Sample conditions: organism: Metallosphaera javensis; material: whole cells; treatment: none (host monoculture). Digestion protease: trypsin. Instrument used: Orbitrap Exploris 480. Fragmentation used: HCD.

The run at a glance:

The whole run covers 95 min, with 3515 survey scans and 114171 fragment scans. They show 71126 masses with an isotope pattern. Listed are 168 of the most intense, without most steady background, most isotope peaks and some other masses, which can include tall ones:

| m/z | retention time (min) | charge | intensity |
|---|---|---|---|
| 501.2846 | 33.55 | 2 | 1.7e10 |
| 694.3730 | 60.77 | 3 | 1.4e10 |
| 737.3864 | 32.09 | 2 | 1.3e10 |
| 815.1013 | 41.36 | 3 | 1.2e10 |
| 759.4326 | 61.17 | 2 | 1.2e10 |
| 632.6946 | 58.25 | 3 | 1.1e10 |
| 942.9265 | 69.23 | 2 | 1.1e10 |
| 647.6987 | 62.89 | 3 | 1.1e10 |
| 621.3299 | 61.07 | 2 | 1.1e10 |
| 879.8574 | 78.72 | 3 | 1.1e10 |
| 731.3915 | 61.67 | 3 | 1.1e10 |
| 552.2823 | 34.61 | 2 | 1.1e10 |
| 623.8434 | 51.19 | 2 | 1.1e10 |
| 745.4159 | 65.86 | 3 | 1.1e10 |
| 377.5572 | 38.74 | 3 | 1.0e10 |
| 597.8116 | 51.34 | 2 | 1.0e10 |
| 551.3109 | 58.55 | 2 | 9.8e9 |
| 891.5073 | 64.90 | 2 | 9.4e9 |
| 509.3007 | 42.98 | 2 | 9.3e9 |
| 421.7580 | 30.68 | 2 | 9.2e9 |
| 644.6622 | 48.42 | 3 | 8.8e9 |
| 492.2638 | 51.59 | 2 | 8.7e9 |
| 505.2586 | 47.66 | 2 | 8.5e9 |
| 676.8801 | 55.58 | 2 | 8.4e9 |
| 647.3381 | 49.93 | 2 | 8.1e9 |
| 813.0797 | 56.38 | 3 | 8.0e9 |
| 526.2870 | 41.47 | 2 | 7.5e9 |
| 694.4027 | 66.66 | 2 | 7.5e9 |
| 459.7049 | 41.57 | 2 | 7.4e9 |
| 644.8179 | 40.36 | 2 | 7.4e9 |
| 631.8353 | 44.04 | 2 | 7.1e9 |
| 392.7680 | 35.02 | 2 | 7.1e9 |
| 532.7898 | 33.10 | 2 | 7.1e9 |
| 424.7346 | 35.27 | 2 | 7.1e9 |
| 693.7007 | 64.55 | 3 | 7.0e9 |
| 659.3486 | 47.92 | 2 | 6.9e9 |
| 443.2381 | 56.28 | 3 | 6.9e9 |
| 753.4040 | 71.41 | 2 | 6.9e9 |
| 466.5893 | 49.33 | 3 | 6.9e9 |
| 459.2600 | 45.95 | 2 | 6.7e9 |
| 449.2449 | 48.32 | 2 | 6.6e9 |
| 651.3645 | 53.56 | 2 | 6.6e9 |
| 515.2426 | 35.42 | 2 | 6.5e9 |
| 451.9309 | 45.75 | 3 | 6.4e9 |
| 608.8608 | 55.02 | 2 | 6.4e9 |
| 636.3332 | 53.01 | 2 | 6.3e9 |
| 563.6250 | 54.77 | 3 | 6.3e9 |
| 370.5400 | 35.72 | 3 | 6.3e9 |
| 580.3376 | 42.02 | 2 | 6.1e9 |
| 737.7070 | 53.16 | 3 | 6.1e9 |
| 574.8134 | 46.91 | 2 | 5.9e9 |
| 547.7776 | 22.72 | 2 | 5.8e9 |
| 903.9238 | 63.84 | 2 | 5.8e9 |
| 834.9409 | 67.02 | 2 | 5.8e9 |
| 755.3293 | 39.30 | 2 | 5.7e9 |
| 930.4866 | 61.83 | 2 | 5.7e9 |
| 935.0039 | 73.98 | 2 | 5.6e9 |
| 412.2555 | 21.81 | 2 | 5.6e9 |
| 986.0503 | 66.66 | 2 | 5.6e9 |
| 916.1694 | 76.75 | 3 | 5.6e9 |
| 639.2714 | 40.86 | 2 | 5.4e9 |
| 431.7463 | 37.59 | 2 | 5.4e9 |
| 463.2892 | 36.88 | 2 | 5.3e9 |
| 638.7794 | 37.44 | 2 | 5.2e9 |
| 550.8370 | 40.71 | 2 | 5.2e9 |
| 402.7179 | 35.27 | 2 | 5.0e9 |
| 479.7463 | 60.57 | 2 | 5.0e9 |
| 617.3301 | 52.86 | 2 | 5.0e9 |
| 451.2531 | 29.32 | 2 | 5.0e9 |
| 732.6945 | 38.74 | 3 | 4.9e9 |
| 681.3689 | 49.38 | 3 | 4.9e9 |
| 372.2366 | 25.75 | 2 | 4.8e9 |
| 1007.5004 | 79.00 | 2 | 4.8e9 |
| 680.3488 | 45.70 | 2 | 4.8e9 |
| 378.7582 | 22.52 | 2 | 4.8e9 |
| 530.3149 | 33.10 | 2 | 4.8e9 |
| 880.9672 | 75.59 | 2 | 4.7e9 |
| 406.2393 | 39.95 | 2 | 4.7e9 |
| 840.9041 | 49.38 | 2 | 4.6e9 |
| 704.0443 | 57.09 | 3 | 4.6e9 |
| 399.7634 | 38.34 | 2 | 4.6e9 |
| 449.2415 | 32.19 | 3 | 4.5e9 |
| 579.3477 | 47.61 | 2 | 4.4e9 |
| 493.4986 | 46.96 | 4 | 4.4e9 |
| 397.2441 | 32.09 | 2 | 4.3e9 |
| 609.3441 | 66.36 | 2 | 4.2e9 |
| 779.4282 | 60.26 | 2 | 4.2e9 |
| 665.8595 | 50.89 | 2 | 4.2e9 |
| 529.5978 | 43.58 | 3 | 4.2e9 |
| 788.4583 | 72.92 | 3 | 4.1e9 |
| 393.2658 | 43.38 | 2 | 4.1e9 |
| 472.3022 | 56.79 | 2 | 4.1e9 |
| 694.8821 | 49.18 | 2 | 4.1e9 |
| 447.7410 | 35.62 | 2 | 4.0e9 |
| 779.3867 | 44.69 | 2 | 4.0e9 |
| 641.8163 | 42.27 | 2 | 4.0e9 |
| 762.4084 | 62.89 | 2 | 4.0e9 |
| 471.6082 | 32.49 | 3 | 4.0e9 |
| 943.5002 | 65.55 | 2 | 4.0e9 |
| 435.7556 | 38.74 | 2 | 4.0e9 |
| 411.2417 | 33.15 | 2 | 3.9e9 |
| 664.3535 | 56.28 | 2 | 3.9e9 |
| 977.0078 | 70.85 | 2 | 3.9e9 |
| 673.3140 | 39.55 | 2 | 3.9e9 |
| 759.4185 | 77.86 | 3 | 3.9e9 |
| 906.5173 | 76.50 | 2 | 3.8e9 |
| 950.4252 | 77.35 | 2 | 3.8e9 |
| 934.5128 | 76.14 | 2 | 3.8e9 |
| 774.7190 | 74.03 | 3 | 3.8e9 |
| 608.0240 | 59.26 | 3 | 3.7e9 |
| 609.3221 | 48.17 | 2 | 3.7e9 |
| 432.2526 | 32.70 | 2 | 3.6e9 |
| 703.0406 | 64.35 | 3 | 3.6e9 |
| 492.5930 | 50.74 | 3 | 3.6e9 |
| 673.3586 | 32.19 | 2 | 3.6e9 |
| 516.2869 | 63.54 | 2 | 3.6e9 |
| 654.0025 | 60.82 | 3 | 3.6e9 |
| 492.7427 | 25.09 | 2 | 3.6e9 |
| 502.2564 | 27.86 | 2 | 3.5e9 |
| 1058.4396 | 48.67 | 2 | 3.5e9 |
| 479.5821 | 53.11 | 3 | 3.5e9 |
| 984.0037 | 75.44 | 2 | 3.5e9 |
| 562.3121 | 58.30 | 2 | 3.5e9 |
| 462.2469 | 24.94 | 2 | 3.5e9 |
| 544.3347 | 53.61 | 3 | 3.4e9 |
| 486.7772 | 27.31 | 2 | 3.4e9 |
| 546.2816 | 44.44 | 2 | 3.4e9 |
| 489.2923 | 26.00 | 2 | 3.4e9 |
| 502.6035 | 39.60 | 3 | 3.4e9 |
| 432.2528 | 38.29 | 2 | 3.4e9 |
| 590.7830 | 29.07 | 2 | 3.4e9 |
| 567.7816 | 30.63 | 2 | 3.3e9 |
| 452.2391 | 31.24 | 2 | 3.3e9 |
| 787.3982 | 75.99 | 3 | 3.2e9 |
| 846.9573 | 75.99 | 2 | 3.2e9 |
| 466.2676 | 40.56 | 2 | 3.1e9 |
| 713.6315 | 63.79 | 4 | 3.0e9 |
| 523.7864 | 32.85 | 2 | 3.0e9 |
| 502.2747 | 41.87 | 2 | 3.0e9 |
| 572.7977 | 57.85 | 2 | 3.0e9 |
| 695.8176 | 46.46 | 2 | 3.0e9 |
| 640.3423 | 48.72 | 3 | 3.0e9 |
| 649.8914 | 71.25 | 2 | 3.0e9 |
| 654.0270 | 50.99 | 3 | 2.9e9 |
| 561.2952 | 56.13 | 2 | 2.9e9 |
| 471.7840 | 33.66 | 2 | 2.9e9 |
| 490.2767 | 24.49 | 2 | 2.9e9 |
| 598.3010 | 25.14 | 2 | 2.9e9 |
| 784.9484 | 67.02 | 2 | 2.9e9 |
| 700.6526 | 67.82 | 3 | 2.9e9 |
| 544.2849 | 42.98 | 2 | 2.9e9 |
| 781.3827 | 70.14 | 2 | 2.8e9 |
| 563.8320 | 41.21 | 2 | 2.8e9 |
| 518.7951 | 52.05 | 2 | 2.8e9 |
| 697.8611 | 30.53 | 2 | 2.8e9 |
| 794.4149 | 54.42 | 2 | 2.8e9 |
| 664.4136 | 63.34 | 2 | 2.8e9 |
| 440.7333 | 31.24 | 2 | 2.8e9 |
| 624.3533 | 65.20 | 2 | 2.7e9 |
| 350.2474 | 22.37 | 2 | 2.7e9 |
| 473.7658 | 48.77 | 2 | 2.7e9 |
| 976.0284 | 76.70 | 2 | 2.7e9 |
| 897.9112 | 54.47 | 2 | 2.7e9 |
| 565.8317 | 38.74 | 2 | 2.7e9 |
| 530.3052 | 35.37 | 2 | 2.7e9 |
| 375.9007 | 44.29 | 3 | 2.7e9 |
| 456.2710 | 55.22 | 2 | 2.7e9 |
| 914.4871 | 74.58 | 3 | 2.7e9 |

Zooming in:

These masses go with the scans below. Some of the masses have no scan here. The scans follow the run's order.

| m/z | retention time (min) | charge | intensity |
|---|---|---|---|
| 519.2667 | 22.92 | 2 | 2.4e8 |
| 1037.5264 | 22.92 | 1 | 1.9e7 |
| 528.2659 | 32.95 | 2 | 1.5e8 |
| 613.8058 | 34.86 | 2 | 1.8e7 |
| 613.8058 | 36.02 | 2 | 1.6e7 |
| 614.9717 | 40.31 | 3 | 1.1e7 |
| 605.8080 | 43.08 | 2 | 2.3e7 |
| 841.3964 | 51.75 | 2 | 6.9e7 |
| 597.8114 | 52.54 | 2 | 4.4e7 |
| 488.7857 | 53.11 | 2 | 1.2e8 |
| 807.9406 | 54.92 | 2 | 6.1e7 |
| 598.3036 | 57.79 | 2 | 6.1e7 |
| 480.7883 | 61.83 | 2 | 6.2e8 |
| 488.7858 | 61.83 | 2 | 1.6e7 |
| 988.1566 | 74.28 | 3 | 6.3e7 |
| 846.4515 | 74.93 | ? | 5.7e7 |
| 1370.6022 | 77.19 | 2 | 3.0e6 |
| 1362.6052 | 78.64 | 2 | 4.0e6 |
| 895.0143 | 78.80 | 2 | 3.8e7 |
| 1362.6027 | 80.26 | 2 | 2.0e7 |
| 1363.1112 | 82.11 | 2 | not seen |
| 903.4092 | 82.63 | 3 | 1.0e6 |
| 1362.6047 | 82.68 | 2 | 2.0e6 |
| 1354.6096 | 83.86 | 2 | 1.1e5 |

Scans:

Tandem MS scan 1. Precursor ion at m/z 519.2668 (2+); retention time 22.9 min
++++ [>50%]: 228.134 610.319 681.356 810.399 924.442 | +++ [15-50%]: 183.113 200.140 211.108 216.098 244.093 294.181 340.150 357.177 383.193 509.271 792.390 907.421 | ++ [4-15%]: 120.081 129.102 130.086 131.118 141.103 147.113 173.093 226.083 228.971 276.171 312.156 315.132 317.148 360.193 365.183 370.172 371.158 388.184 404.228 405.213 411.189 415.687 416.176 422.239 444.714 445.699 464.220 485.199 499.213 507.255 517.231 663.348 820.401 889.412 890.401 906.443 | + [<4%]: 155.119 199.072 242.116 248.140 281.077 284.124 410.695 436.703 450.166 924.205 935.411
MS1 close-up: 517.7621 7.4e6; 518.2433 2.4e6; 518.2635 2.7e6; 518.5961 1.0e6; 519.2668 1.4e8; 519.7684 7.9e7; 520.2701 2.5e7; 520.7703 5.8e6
Annotation: 147.113 [y1] | 294.181 [y2] | 422.239 [y3] | 509.271 [y4] | 610.319 [y5] | 681.356 [y6] | 810.399 [y7] | 924.442 [y8] | 228.134 [b2] | 357.177 [b3] | 129.102 [y1-H2O] | 130.086 [y1-NH3] | 276.171 [y2-H2O] | 404.228 [y3-H2O] | 405.213 [y3-NH3] | 663.348 [y6-H2O] | 792.390 [y7-H2O] | 907.421 [y8-NH3] | 211.108 [b2-NH3] | 340.150 [b3-NH3] | 411.189 [b4-NH3] | 200.140 [a2] | 173.093 [AT internal] | 216.098 [SQ internal] | 226.083 [NE-H2O internal] | 244.093 [NE internal] | 315.132 [NEA internal] | 317.148 [TSQ internal] | 388.184 [ATSQ internal] | 416.176 [NEAT internal] | 120.081 [imm F]
Leading candidate: INEATSQFK
Confidence: 99%

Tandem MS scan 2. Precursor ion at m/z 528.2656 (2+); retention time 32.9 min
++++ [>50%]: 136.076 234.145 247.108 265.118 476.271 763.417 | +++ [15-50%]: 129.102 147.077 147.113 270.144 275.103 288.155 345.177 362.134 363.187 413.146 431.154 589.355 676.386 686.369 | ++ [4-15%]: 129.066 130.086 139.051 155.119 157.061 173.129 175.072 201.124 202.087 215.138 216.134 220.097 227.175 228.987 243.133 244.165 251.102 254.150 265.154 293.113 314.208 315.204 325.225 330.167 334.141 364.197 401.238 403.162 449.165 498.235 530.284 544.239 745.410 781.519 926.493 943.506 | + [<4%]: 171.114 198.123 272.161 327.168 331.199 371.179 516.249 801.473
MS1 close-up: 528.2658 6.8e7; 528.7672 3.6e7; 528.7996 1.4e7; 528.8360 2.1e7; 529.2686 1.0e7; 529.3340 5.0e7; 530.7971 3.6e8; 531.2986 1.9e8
Annotation: nothing assigned
Leading candidate: none found

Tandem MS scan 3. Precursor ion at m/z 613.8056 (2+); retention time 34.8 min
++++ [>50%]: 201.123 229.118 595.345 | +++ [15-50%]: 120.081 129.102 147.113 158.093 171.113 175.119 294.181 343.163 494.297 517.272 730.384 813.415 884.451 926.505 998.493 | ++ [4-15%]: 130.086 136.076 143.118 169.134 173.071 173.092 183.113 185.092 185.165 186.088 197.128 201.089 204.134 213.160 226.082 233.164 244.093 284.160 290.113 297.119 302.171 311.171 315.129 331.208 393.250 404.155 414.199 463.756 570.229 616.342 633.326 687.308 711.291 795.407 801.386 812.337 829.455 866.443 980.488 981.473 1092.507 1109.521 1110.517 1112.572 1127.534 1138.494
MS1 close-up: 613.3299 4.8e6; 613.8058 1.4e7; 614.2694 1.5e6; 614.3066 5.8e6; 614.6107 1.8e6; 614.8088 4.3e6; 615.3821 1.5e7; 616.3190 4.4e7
Annotation: 147.113 [y1] | 294.181 [y2] | 393.250 [y3] | 494.297 [y4] | 595.345 [y5] | 813.415 [y6] | 884.451 [y7] | 998.493 [y8] | 1127.534 [y9] | 229.118 [b2] | 343.163 [b3] | 414.199 [b4] | 129.102 [y1-H2O] | 130.086 [y1-NH3] | 795.407 [y6-H2O] | 866.443 [y7-H2O] | 980.488 [y8-H2O] | 981.473 [y8-NH3] | 1109.521 [y9-H2O] | 1110.517 [y9-NH3] | 201.123 [a2] | 158.093 [NA-CO internal] | 186.088 [NA internal] | 226.082 [EN-H2O internal] | 244.093 [EN internal] | 284.160 [TTV-H2O internal] | 290.113 [AW(+31.99) internal] | 297.119 [ENA-H2O internal] | 302.171 [TTV internal] | 315.129 [ENA internal] | 404.155 [NAW(+31.99) internal] | 120.081 [imm F]
Leading candidate: VENAW(+31.99)TTVFK
Confidence: 90%

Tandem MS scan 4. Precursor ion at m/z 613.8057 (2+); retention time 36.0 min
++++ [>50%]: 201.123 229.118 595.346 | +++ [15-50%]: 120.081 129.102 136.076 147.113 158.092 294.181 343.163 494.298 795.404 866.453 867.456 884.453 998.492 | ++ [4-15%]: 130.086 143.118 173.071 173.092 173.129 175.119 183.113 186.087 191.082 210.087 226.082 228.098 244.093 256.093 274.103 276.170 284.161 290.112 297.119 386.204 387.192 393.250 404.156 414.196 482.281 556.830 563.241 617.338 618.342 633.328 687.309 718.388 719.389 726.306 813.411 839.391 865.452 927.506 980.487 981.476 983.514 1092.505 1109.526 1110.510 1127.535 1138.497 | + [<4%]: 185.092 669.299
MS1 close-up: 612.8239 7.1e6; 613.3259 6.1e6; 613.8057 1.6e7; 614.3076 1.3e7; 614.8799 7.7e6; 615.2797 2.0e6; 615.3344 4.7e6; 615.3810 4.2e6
The same precursor as scan 3. Recurring here: that scan's y2, y3, y4, y5, y6, y7, y8 and y9.
Annotation: 147.113 [y1] | 294.181 [y2] | 393.250 [y3] | 494.298 [y4] | 595.346 [y5] | 813.411 [y6] | 884.453 [y7] | 998.492 [y8] | 1127.535 [y9] | 229.118 [b2] | 343.163 [b3] | 414.196 [b4] | 129.102 [y1-H2O] | 130.086 [y1-NH3] | 276.170 [y2-H2O] | 795.404 [y6-H2O] | 980.487 [y8-H2O] | 981.476 [y8-NH3] | 1109.526 [y9-H2O] | 1110.510 [y9-NH3] | 201.123 [a2] | 386.204 [a4] | 158.092 [NA-CO internal] | 186.087 [NA internal] | 226.082 [EN-H2O internal] | 244.093 [EN internal] | 290.112 [AW(+31.99) internal] | 404.156 [NAW(+31.99) internal] | 120.081 [imm F]
Leading candidate: VENAW(+31.99)TTVFK
Confidence: 90%

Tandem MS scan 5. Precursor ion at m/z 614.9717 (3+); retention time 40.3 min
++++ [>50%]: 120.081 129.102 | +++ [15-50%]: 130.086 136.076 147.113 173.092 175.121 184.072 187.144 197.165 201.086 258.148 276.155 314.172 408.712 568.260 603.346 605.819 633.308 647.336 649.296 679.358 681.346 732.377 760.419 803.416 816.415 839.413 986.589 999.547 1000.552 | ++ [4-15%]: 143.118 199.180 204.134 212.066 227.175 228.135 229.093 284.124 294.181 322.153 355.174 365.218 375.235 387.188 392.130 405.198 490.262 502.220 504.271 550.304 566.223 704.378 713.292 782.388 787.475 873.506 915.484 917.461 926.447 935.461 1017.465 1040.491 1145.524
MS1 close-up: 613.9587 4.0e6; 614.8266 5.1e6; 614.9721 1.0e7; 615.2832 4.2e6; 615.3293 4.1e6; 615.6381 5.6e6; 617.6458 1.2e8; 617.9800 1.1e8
Annotation: 147.113 [y1] | 276.155 [y2] | 405.198 [y3] | 568.260 [y4] | 681.346 [y5] | 782.388 [y6] | 839.413 [y7] | 926.447 [y8] | 1040.491 [y9] | 504.271 [b4] | 633.308 [b5] | 732.377 [b6] | 803.416 [b7] | 917.461 [b8] | 129.102 [y1-H2O] | 130.086 [y1-NH3] | 258.148 [y2-H2O] | 387.188 [y3-H2O] | 1145.524 [b11-NH3] | 392.130 [MME internal] | 136.076 [imm Y]
Leading candidate: KLMMEVANSGTLYEEK
Confidence: 99%
Further peaks fit a co-eluting peptide: KILLLGSGELGK [z=2] - 204.134 [y2] | 647.336 [y7] | 760.419 [y8] | 873.506 [y9] | 986.589 [y10]

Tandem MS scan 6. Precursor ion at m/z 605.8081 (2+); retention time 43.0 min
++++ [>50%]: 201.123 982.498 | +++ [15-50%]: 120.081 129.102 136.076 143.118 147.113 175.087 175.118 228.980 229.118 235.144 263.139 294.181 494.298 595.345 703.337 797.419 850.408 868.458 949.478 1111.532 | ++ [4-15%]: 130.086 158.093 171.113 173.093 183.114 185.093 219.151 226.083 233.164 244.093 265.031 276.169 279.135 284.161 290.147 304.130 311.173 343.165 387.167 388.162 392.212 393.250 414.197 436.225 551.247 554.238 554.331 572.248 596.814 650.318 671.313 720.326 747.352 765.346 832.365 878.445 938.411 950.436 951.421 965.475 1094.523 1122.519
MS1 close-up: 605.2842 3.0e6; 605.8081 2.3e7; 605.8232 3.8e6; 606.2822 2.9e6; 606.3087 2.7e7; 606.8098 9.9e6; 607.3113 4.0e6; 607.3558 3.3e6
Against scan 3, this peptide measures about 16.00 Da lighter. Shared peaks include scan 3's b2, b3, b4, y1, y2, y3, y4 and y5. Moved by the same mass: scan 3's y6 to 797.419, y7 to 868.458, y8 to 982.498, y9 to 1111.532.
Annotation: 147.113 [y1] | 294.181 [y2] | 393.250 [y3] | 494.298 [y4] | 595.345 [y5] | 797.419 [y6] | 868.458 [y7] | 982.498 [y8] | 1111.532 [y9] | 229.118 [b2] | 343.165 [b3] | 414.197 [b4] | 129.102 [y1-H2O] | 130.086 [y1-NH3] | 276.169 [y2-H2O] | 965.475 [y8-NH3] | 1094.523 [y9-NH3] | 201.123 [a2] | 226.083 [EN-H2O internal] | 244.093 [EN internal] | 304.130 [W(+15.99)T internal] | 388.162 [NAW(+15.99) internal] | 120.081 [imm F]
Leading candidate: VENAW(+15.99)TTVFK
Confidence: 90%

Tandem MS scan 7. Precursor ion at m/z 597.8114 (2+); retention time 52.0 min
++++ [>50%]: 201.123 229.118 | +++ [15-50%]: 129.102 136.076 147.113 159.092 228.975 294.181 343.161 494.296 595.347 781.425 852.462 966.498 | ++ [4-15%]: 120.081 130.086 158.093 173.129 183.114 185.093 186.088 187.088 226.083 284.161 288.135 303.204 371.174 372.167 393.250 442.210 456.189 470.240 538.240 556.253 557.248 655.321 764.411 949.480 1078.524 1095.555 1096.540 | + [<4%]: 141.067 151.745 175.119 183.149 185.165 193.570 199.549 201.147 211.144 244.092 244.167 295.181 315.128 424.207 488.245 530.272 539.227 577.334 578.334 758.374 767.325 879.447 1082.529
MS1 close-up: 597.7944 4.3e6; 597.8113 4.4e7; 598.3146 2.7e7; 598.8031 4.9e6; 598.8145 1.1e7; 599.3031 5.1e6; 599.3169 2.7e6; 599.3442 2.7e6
Compared with scan 6, this peptide measures about 15.99 Da lighter. The peaks in common include scan 6's b2, b3, y1, y2, y3, y4 and y5. Shifted by that mass: scan 6's y6 to 781.425, y7 to 852.462, y8 to 966.498, y9 to 1095.555.
Annotation: 147.113 [y1] | 294.181 [y2] | 393.250 [y3] | 494.296 [y4] | 595.347 [y5] | 781.425 [y6] | 852.462 [y7] | 966.498 [y8] | 1095.555 [y9] | 229.118 [b2] | 343.161 [b3] | 129.102 [y1-H2O] | 130.086 [y1-NH3] | 577.334 [y5-H2O] | 949.480 [y8-NH3] | 1078.524 [y9-NH3] | 201.123 [a2] | 158.093 [NA-CO internal] | 186.088 [NA internal] | 226.083 [EN-H2O internal] | 244.092 [EN internal] | 288.135 [WT internal] | 315.128 [ENA internal] | 372.167 [NAW internal] | 120.081 [imm F] | 159.092 [imm W]
Leading candidate: VENAWTTVFK
Confidence: 99%

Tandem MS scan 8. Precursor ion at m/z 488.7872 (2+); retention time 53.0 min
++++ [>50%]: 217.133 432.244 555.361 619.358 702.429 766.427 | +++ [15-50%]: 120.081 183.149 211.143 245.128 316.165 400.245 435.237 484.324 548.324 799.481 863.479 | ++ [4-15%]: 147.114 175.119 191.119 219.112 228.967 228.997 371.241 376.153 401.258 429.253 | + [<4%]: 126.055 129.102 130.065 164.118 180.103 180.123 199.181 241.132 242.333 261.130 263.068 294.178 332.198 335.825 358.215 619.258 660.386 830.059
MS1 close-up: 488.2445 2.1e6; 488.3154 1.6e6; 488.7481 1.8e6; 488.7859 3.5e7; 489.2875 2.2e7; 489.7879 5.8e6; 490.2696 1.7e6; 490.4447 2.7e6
Annotation: 175.119 [y1] | 435.237 [y3] | 548.324 [y4] | 619.358 [y5] | 766.427 [y6] | 863.479 [y7] | 432.244 [y7²⁺] | 211.143 [b2] | 358.215 [b3] | 429.253 [b4] | 371.241 [y3-CH4SO] | 484.324 [y4-CH4SO] | 555.361 [y5-CH4SO] | 702.429 [y6-CH4SO] | 799.481 [y7-CH4SO] | 400.245 [y7-CH4SO²⁺] | 183.149 [a2] | 401.258 [a4] | 191.119 [FA-CO internal] | 217.133 [PF-CO internal] | 219.112 [FA internal] | 245.128 [PF internal] | 316.165 [PFA internal] | 332.198 [FAI internal] | 120.081 [imm F]
Leading candidate: IPFAILM(+15.99)R
Confidence: 99%

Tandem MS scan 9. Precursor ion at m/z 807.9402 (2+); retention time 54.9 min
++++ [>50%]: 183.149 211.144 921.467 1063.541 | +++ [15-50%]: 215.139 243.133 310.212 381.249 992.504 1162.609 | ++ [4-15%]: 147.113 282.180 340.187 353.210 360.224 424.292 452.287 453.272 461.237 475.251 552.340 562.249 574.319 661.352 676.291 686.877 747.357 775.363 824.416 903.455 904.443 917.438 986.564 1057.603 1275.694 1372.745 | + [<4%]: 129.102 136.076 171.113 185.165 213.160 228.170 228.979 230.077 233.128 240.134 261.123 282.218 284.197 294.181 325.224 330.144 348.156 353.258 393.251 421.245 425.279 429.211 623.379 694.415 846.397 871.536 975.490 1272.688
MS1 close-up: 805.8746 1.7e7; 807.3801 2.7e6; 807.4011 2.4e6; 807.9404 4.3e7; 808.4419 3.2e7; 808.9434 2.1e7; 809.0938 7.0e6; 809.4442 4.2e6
Annotation: 147.113 [y1] | 360.224 [y3] | 475.251 [y4] | 574.319 [y5] | 661.352 [y6] | 824.416 [y7] | 921.467 [y8] | 461.237 [y8²⁺] | 992.504 [y9] | 1063.541 [y10] | 1162.609 [y11] | 1275.694 [y12] | 1372.745 [y13] | 686.877 [y13²⁺] | 243.133 [b2] | 340.187 [b3] | 453.272 [b4] | 552.340 [b5] | 623.379 [b6] | 694.415 [b7] | 129.102 [y1-H2O] | 228.170 [y2-H2O] | 903.455 [y8-H2O] | 904.443 [y8-NH3] | 215.139 [a2] | 171.113 [VA internal] | 183.149 [PL-CO internal] | 185.165 [LV-CO internal] | 211.144 [PL internal] | 213.160 [LV internal] | 230.077 [DN internal] | 233.128 [PY-CO internal] | 240.134 [AAP internal] | 261.123 [PY internal] | 284.197 [LVA internal] | 310.212 [PLV internal] | 330.144 [PYS-H2O internal] | 348.156 [PYS internal] | 381.249 [PLVA internal] | 452.287 [PLVAA internal] | 562.249 [PYSVD internal] | 676.291 [PYSVDN internal] | 136.076 [imm Y]
Leading candidate: LEPLVAAPYSVDNVK
Confidence: 99%

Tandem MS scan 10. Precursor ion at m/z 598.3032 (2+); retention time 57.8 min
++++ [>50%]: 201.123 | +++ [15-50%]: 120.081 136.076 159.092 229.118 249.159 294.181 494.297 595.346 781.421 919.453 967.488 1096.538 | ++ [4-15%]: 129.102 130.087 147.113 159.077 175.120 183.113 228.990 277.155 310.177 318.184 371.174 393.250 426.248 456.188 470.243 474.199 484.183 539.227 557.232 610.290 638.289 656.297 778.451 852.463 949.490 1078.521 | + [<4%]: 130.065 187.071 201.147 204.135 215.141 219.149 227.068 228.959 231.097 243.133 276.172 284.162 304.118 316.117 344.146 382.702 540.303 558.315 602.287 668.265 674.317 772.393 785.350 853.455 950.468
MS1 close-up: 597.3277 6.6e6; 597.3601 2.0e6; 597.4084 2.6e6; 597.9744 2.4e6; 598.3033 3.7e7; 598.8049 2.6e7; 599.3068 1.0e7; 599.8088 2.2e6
Relative to scan 7, this peptide measures about 0.98 Da heavier. Recurring here: that scan's b2, y1, y2, y3, y4, y5, y6 and y7. Shifted by that mass: that scan's b3 to 344.146, y8 to 967.488, y9 to 1096.538.
Annotation: 147.113 [y1] | 294.181 [y2] | 393.250 [y3] | 494.297 [y4] | 595.346 [y5] | 781.421 [y6] | 852.463 [y7] | 967.488 [y8] | 1096.538 [y9] | 229.118 [b2] | 344.146 [b3] | 129.102 [y1-H2O] | 130.087 [y1-NH3] | 276.172 [y2-H2O] | 277.155 [y2-NH3] | 382.702 [y6-NH3²⁺] | 950.468 [y8-NH3] | 1078.521 [y9-H2O] | 785.350 [b7-H2O] | 201.123 [a2] | 159.077 [N(+0.98)A-CO internal] | 187.071 [N(+0.98)A internal] | 316.117 [EN(+0.98)A internal] | 474.199 [N(+0.98)AWT internal] | 120.081 [imm F] | 159.092 [imm W]
Leading candidate: VEN(+0.98)AWTTVFK
Confidence: 99%

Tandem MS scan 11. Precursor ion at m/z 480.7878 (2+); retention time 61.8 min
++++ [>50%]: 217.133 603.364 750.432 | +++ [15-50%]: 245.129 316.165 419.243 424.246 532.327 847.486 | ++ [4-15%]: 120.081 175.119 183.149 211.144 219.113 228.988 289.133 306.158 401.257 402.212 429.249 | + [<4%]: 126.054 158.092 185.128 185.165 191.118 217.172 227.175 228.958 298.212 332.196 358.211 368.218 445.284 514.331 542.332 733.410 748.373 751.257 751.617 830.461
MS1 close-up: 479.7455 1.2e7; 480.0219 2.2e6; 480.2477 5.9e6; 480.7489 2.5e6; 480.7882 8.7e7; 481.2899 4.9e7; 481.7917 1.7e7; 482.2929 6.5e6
Relative to scan 8, the neutral mass is about 16.00 Da lighter. Shared peaks include that scan's b2, b3, b4 and y1. Shifted by that mass: that scan's y3 to 419.243, y4 to 532.327, y5 to 603.364, y6 to 750.432, y7 to 847.486.
Annotation: 175.119 [y1] | 306.158 [y2] | 419.243 [y3] | 532.327 [y4] | 603.364 [y5] | 750.432 [y6] | 847.486 [y7] | 424.246 [y7²⁺] | 211.144 [b2] | 358.211 [b3] | 429.249 [b4] | 542.332 [b5] | 158.092 [y1-NH3] | 289.133 [y2-NH3] | 402.212 [y3-NH3] | 733.410 [y6-NH3] | 830.461 [y7-NH3] | 183.149 [a2] | 401.257 [a4] | 185.128 [AI internal] | 191.118 [FA-CO internal] | 217.133 [PF-CO internal] | 219.113 [FA internal] | 227.175 [IL internal] | 245.129 [PF internal] | 298.212 [AIL internal] | 316.165 [PFA internal] | 332.196 [FAI internal] | 120.081 [imm F]
Leading candidate: IPFAILMR
Confidence: 99%

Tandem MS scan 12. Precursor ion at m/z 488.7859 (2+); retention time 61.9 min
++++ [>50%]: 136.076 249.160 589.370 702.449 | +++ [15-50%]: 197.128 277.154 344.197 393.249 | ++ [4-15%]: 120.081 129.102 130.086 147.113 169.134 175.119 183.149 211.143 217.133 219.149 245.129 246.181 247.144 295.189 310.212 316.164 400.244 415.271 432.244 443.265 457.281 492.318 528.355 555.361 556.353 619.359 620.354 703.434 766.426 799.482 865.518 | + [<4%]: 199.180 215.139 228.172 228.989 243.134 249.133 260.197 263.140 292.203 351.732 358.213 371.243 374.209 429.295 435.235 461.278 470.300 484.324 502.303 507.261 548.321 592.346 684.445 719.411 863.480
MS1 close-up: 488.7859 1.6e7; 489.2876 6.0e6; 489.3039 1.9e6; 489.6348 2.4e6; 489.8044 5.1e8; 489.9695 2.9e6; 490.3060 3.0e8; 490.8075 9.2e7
Same precursor as scan 8, but 9 min later. The peaks in common include scan 8's b3, y1, y3, y4, y5, y6, y7 and y7²⁺.
Annotation: 175.119 [y1] | 435.235 [y3] | 548.321 [y4] | 619.359 [y5] | 766.426 [y6] | 863.480 [y7] | 432.244 [y7²⁺] | 211.143 [b2] | 358.213 [b3] | 484.324 [y4-CH4SO] | 555.361 [y5-CH4SO] | 799.482 [y7-CH4SO] | 400.244 [y7-CH4SO²⁺] | 183.149 [a2] | 120.081 [imm F]
Leading candidate: IPFAILM(+15.99)R
Confidence: 90%

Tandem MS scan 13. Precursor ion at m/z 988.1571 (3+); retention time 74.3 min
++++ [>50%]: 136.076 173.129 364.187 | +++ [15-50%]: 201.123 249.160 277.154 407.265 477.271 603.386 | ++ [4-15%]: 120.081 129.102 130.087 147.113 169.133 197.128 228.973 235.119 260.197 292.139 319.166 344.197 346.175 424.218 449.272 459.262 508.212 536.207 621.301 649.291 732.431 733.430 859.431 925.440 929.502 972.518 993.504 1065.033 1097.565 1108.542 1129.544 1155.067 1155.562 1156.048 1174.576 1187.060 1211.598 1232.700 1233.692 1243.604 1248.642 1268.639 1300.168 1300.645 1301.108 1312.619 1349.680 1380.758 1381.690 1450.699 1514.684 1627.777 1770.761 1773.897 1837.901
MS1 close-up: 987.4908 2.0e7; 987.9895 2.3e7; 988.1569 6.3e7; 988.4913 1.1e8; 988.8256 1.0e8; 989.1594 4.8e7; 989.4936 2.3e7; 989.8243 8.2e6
Annotation: 147.113 [y1] | 260.197 [y2] | 407.265 [y3] | 603.386 [y5] | 732.431 [y6] | 993.504 [y8] | 1108.542 [y9] | 1312.619 [y11] | 1514.684 [y13] | 1627.777 [y14] | 1837.901 [y16] | 1243.604 [y22²⁺] | 201.123 [b2] | 364.187 [b3] | 477.271 [b4] | 129.102 [y1-H2O] | 130.087 [y1-NH3] | 1773.897 [y16-CH4SO] | 1211.598 [y22-CH4SO²⁺] | 346.175 [b3-H2O] | 459.262 [b4-H2O] | 173.129 [a2] | 169.133 [PV-CO internal] | 197.128 [PV internal] | 235.119 [PH internal] | 249.160 [IY-CO internal] | 277.154 [IY internal] | 344.197 [PVF internal] | 120.081 [imm F] | 136.076 [imm Y]
Leading candidate: SIYLVDEAPHPLLSDGFDNM(+15.99)EPVFLK
Confidence: 99%

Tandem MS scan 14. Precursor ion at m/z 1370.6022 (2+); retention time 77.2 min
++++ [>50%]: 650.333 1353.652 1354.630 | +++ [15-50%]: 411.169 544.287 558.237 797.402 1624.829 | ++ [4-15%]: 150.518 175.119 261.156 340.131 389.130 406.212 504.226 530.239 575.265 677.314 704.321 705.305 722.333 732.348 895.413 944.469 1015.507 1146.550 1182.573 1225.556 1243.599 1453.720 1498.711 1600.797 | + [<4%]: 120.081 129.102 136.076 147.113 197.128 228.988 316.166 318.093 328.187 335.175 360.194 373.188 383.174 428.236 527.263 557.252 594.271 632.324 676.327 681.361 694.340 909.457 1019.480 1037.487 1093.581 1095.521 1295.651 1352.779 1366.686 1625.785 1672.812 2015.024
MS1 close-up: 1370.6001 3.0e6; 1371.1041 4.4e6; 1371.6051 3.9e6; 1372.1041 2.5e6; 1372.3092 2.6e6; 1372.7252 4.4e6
Annotation: 147.113 [y1] | 261.156 [y2] | 544.287 [y4] | 732.348 [y6] | 895.413 [y7] | 1095.521 [y9] | 1182.573 [y10] | 1295.651 [y11] | 1366.686 [y12] | 1453.720 [y13] | 1600.797 [y14] | 318.093 [b3] | 389.130 [b4] | 129.102 [y1-H2O] | 527.263 [y4-NH3] | 120.081 [imm F] | 136.076 [imm Y]
Leading candidate: DSDAVGM(+15.99)M(+15.99)ETAFSALSSIYGMPWNK
Confidence: 99%

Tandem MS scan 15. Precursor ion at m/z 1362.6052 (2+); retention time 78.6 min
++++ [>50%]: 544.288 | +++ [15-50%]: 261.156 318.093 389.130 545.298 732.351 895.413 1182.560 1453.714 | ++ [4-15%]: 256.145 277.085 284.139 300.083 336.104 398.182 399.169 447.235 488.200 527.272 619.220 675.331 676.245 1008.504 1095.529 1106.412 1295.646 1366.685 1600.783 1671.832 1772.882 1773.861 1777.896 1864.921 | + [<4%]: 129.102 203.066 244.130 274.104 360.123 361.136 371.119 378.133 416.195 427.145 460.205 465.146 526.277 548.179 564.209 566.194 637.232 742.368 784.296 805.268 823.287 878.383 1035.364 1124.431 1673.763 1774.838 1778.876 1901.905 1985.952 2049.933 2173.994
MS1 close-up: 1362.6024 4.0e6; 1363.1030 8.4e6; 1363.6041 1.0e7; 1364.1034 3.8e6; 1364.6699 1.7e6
Against scan 14, this peptide measures about 15.99 Da lighter. Shared peaks include scan 14's y6, y7, y9, y10, y11, y12, y13 and y14.
Annotation: 261.156 [y2] | 447.235 [y3] | 544.288 [y4] | 675.331 [y5] | 732.351 [y6] | 895.413 [y7] | 1008.504 [y8] | 1095.529 [y9] | 1182.560 [y10] | 1295.646 [y11] | 1366.685 [y12] | 1453.714 [y13] | 1600.783 [y14] | 1671.832 [y15] | 1772.882 [y16] | 1901.905 [y17] | 203.066 [b2] | 318.093 [b3] | 389.130 [b4] | 488.200 [b5] | 1124.431 [b11] | 129.102 [y1-H2O] | 244.130 [y2-NH3] | 526.277 [y4-H2O] | 878.383 [y7-NH3] | 300.083 [b3-H2O] | 371.119 [b4-H2O] | 1106.412 [b11-H2O] | 361.136 [a4] | 460.205 [a5] | 256.145 [PW-CO internal] | 274.104 [SDA internal] | 277.085 [M(+15.99)E internal] | 284.139 [PW internal] | 336.104 [GMM(+15.99) internal] | 360.123 [M(+15.99)ET-H2O internal] | 378.133 [M(+15.99)ET internal] | 398.182 [PWN internal] | 465.146 [GMM(+15.99)E internal]
Leading candidate: DSDAVGMM(+15.99)ETAFSALSSIYGMPWNK
Confidence: 50%
Next best: DSDAVGM(+15.99)METAFSALSSIYGMPWNK 45%

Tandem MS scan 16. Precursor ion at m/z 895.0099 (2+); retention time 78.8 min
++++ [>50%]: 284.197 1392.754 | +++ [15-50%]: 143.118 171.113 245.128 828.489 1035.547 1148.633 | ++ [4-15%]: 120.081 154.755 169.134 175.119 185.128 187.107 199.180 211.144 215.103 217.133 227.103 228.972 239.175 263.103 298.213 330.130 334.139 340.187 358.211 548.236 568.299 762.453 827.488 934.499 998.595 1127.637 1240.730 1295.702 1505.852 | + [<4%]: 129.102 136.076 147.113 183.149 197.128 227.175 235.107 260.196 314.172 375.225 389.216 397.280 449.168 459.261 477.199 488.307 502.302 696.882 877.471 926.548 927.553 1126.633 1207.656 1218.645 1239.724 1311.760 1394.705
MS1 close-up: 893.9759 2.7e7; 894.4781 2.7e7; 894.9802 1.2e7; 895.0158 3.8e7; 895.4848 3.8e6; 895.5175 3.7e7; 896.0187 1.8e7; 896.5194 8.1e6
Annotation: 175.119 [y1] | 389.216 [y3] | 502.302 [y4] | 762.453 [y6] | 877.471 [y7] | 934.499 [y8] | 1035.547 [y9] | 1148.633 [y10] | 1295.702 [y11] | 1392.754 [y12] | 696.882 [y12²⁺] | 1505.852 [y13] | 171.113 [b2] | 284.197 [b3] | 397.280 [b4] | 143.118 [a2] | 183.149 [LP-CO internal] | 187.107 [VD-CO internal] | 199.180 [LL-CO internal] | 211.144 [LP internal] | 215.103 [VD internal] | 217.133 [PF-CO internal] | 227.175 [LL internal] | 235.107 [DF-CO internal] | 245.128 [PF internal] | 263.103 [DF internal] | 358.211 [LPF internal] | 459.261 [PFIT internal] | 120.081 [imm F]
Leading candidate: AVLLPFITGDFLLVDR
Confidence: 90%

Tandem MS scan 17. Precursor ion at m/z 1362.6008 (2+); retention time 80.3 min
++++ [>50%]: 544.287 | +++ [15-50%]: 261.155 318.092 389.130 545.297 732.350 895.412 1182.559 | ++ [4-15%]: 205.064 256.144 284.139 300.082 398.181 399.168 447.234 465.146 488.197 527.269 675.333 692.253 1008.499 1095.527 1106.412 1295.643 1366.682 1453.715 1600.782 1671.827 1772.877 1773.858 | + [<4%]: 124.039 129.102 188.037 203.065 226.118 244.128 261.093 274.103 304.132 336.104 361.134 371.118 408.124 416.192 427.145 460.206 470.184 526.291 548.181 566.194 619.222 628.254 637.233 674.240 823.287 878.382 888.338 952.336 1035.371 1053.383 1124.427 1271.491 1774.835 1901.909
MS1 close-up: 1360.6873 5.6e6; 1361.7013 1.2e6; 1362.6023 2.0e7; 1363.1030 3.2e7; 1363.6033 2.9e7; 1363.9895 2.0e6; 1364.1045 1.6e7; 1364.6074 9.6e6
Against scan 14, the neutral mass is about 16.00 Da lighter. Shared peaks include scan 14's y6, y7, y9, y10, y11, y12, y13 and y14.
Annotation: 261.155 [y2] | 447.234 [y3] | 544.287 [y4] | 675.333 [y5] | 732.350 [y6] | 895.412 [y7] | 1008.499 [y8] | 1095.527 [y9] | 1182.559 [y10] | 1295.643 [y11] | 1366.682 [y12] | 1453.715 [y13] | 1600.782 [y14] | 1671.827 [y15] | 1772.877 [y16] | 1901.909 [y17] | 203.065 [b2] | 318.092 [b3] | 389.130 [b4] | 488.197 [b5] | 692.253 [b7] | 823.287 [b8] | 952.336 [b9] | 1053.383 [b10] | 1124.427 [b11] | 1271.491 [b12] | 129.102 [y1-H2O] | 244.128 [y2-NH3] | 878.382 [y7-NH3] | 300.082 [b3-H2O] | 371.118 [b4-H2O] | 470.184 [b5-H2O] | 628.254 [b7-CH4SO] | 674.240 [b7-H2O] | 888.338 [b9-CH4SO] | 1035.371 [b10-H2O] | 1106.412 [b11-H2O] | 361.134 [a4] | 460.206 [a5] | 205.064 [GM(+15.99) internal] | 256.144 [PW-CO internal] | 274.103 [SDA internal] | 284.139 [PW internal] | 304.132 [VGM(+15.99) internal] | 336.104 [GM(+15.99)M internal] | 398.181 [PWN internal] | 408.124 [M(+15.99)ME internal] | 465.146 [GM(+15.99)ME internal]
Leading candidate: DSDAVGM(+15.99)METAFSALSSIYGMPWNK
Confidence: 98%

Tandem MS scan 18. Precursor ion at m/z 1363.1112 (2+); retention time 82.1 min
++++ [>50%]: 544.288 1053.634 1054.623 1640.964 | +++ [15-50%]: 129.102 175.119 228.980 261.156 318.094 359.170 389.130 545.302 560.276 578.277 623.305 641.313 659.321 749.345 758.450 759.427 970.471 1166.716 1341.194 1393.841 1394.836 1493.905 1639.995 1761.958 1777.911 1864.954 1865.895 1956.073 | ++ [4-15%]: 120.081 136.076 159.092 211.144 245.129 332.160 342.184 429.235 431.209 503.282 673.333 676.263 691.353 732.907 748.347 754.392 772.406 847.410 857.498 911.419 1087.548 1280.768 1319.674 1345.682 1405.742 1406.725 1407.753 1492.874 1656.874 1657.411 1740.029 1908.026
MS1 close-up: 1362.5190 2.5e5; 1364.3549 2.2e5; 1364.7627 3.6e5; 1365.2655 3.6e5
Annotation: 261.156 [y2] | 544.288 [y4] | 748.347 [y6] | 911.419 [y7] | 318.094 [b3] | 389.130 [b4] | 676.263 [b7] | 129.102 [y1-H2O] | 847.410 [y7-CH4SO] | 120.081 [imm F] | 136.076 [imm Y] | 159.092 [imm W] | 749.345 [y6+i]
Leading candidate: DSDAVGMMETAFSALSSIYGM(+15.99)PWNK picked at isotope +1
Confidence: 85%

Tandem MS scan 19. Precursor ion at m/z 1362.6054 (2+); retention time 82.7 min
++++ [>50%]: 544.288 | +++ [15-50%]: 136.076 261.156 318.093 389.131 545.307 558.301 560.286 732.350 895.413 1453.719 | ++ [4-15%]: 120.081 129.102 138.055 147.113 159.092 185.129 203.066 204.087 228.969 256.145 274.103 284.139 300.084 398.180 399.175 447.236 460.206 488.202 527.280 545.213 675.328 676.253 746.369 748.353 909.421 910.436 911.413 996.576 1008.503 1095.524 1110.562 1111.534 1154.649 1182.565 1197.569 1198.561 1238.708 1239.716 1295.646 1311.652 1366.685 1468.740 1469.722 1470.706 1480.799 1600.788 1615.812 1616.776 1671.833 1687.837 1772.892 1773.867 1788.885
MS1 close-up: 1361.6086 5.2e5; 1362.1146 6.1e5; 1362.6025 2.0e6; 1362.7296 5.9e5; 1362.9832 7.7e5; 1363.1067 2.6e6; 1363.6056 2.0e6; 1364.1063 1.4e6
Same precursor as scan 17, but 2 min later. A modification may sit on another residue here, which would move the fragments between the two sites. Shared peaks include scan 17's y8, y9, y10, y11, y12, y13, y14 and y15.
Annotation: 147.113 [y1] | 261.156 [y2] | 447.236 [y3] | 544.288 [y4] | 675.328 [y5] | 732.350 [y6] | 895.413 [y7] | 1008.503 [y8] | 1095.524 [y9] | 1182.565 [y10] | 1295.646 [y11] | 1366.685 [y12] | 1453.719 [y13] | 1600.788 [y14] | 1671.833 [y15] | 203.066 [b2] | 318.093 [b3] | 389.131 [b4] | 488.202 [b5] | 129.102 [y1-H2O] | 300.084 [b3-H2O] | 460.206 [a5] | 185.129 [AL internal] | 256.145 [PW-CO internal] | 274.103 [SDA internal] | 284.139 [PW internal] | 398.180 [PWN internal] | 120.081 [imm F] | 136.076 [imm Y] | 159.092 [imm W]
Leading candidate: DSDAVGMM(+15.99)ETAFSALSSIYGMPWNK
Confidence: 80%
Next best: DSDAVGM(+15.99)METAFSALSSIYGMPWNK 15%

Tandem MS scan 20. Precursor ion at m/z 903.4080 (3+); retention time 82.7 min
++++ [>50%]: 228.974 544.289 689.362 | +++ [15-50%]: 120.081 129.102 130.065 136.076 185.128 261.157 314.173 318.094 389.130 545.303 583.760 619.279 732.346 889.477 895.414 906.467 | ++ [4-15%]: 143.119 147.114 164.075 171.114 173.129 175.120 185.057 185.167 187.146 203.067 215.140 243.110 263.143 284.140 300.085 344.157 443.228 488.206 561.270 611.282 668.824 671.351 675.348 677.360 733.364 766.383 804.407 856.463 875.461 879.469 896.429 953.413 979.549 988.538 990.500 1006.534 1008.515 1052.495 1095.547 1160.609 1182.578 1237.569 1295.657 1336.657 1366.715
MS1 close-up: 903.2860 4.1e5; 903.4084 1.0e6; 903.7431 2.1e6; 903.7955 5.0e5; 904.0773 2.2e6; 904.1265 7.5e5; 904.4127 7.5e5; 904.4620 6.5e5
Compared with scan 17, this peptide measures about 15.98 Da lighter. The peaks in common include scan 17's y2, y4, y6, y7, y8, y9, y10 and y11.
Annotation: 147.114 [y1] | 261.157 [y2] | 544.289 [y4] | 732.346 [y6] | 895.414 [y7] | 1008.515 [y8] | 1095.547 [y9] | 1182.578 [y10] | 1295.657 [y11] | 203.067 [b2] | 318.094 [b3] | 389.130 [b4] | 488.206 [b5] | 129.102 [y1-H2O] | 185.057 [b2-H2O] | 300.085 [b3-H2O] | 120.081 [imm F] | 136.076 [imm Y]
Leading candidate: DSDAVGMMETAFSALSSIYGMPWNK
Confidence: 99%

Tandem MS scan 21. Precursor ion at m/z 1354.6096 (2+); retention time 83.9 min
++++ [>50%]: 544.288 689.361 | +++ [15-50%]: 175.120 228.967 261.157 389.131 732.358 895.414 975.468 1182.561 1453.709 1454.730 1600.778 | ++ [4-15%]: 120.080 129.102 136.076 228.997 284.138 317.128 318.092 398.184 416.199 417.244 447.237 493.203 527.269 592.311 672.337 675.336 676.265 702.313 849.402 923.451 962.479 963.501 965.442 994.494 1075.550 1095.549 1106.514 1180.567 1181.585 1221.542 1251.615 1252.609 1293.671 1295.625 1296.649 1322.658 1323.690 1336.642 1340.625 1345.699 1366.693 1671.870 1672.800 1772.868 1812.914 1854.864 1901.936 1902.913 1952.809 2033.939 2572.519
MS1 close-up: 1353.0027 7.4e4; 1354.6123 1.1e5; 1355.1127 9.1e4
The same neutral mass as scan 20, in a different charge state. Shared peaks include scan 20's b3, b4, y2, y4, y6, y7, y9 and y10.
Annotation: 261.157 [y2] | 447.237 [y3] | 544.288 [y4] | 675.336 [y5] | 732.358 [y6] | 895.414 [y7] | 1095.549 [y9] | 1182.561 [y10] | 1295.625 [y11] | 1366.693 [y12] | 1453.709 [y13] | 1600.778 [y14] | 1772.868 [y16] | 1901.936 [y17] | 318.092 [b3] | 389.131 [b4] | 676.265 [b7] | 129.102 [y1-H2O] | 527.269 [y4-NH3] | 284.138 [PW internal] | 398.184 [PWN internal] | 120.080 [imm F] | 136.076 [imm Y]
Leading candidate: DSDAVGMMETAFSALSSIYGMPWNK
Confidence: 99%

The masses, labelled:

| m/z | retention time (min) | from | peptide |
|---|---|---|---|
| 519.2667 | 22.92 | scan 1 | INEATSQFK |
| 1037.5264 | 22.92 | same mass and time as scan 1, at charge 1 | INEATSQFK |
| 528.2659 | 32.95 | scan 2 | no label |
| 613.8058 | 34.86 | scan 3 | VENAW(+31.99)TTVFK |
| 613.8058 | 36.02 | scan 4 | VENAW(+31.99)TTVFK |
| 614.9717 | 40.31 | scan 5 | KLMMEVANSGTLYEEK |
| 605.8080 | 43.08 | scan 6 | VENAW(+15.99)TTVFK |
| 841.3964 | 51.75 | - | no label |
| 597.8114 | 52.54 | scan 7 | VENAWTTVFK |
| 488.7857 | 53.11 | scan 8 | IPFAILM(+15.99)R |
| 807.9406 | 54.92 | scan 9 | LEPLVAAPYSVDNVK |
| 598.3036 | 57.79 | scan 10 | VEN(+0.98)AWTTVFK |
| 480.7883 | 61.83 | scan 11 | IPFAILMR |
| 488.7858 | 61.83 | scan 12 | IPFAILM(+15.99)R |
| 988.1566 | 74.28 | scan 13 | SIYLVDEAPHPLLSDGFDNM(+15.99)EPVFLK |
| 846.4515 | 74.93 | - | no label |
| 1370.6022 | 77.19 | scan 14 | DSDAVGM(+15.99)M(+15.99)ETAFSALSSIYGMPWNK |
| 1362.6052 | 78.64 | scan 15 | DSDAVGMM(+15.99)ETAFSALSSIYGMPWNK (site uncertain) |
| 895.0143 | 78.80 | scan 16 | AVLLPFITGDFLLVDR |
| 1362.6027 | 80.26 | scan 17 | DSDAVGM(+15.99)METAFSALSSIYGMPWNK |
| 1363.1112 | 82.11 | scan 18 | DSDAVGMMETAFSALSSIYGM(+15.99)PWNK picked at isotope +1 |
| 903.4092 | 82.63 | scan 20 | DSDAVGMMETAFSALSSIYGMPWNK |
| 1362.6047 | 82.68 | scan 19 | DSDAVGMM(+15.99)ETAFSALSSIYGMPWNK (site uncertain) |
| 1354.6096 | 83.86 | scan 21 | DSDAVGMMETAFSALSSIYGMPWNK |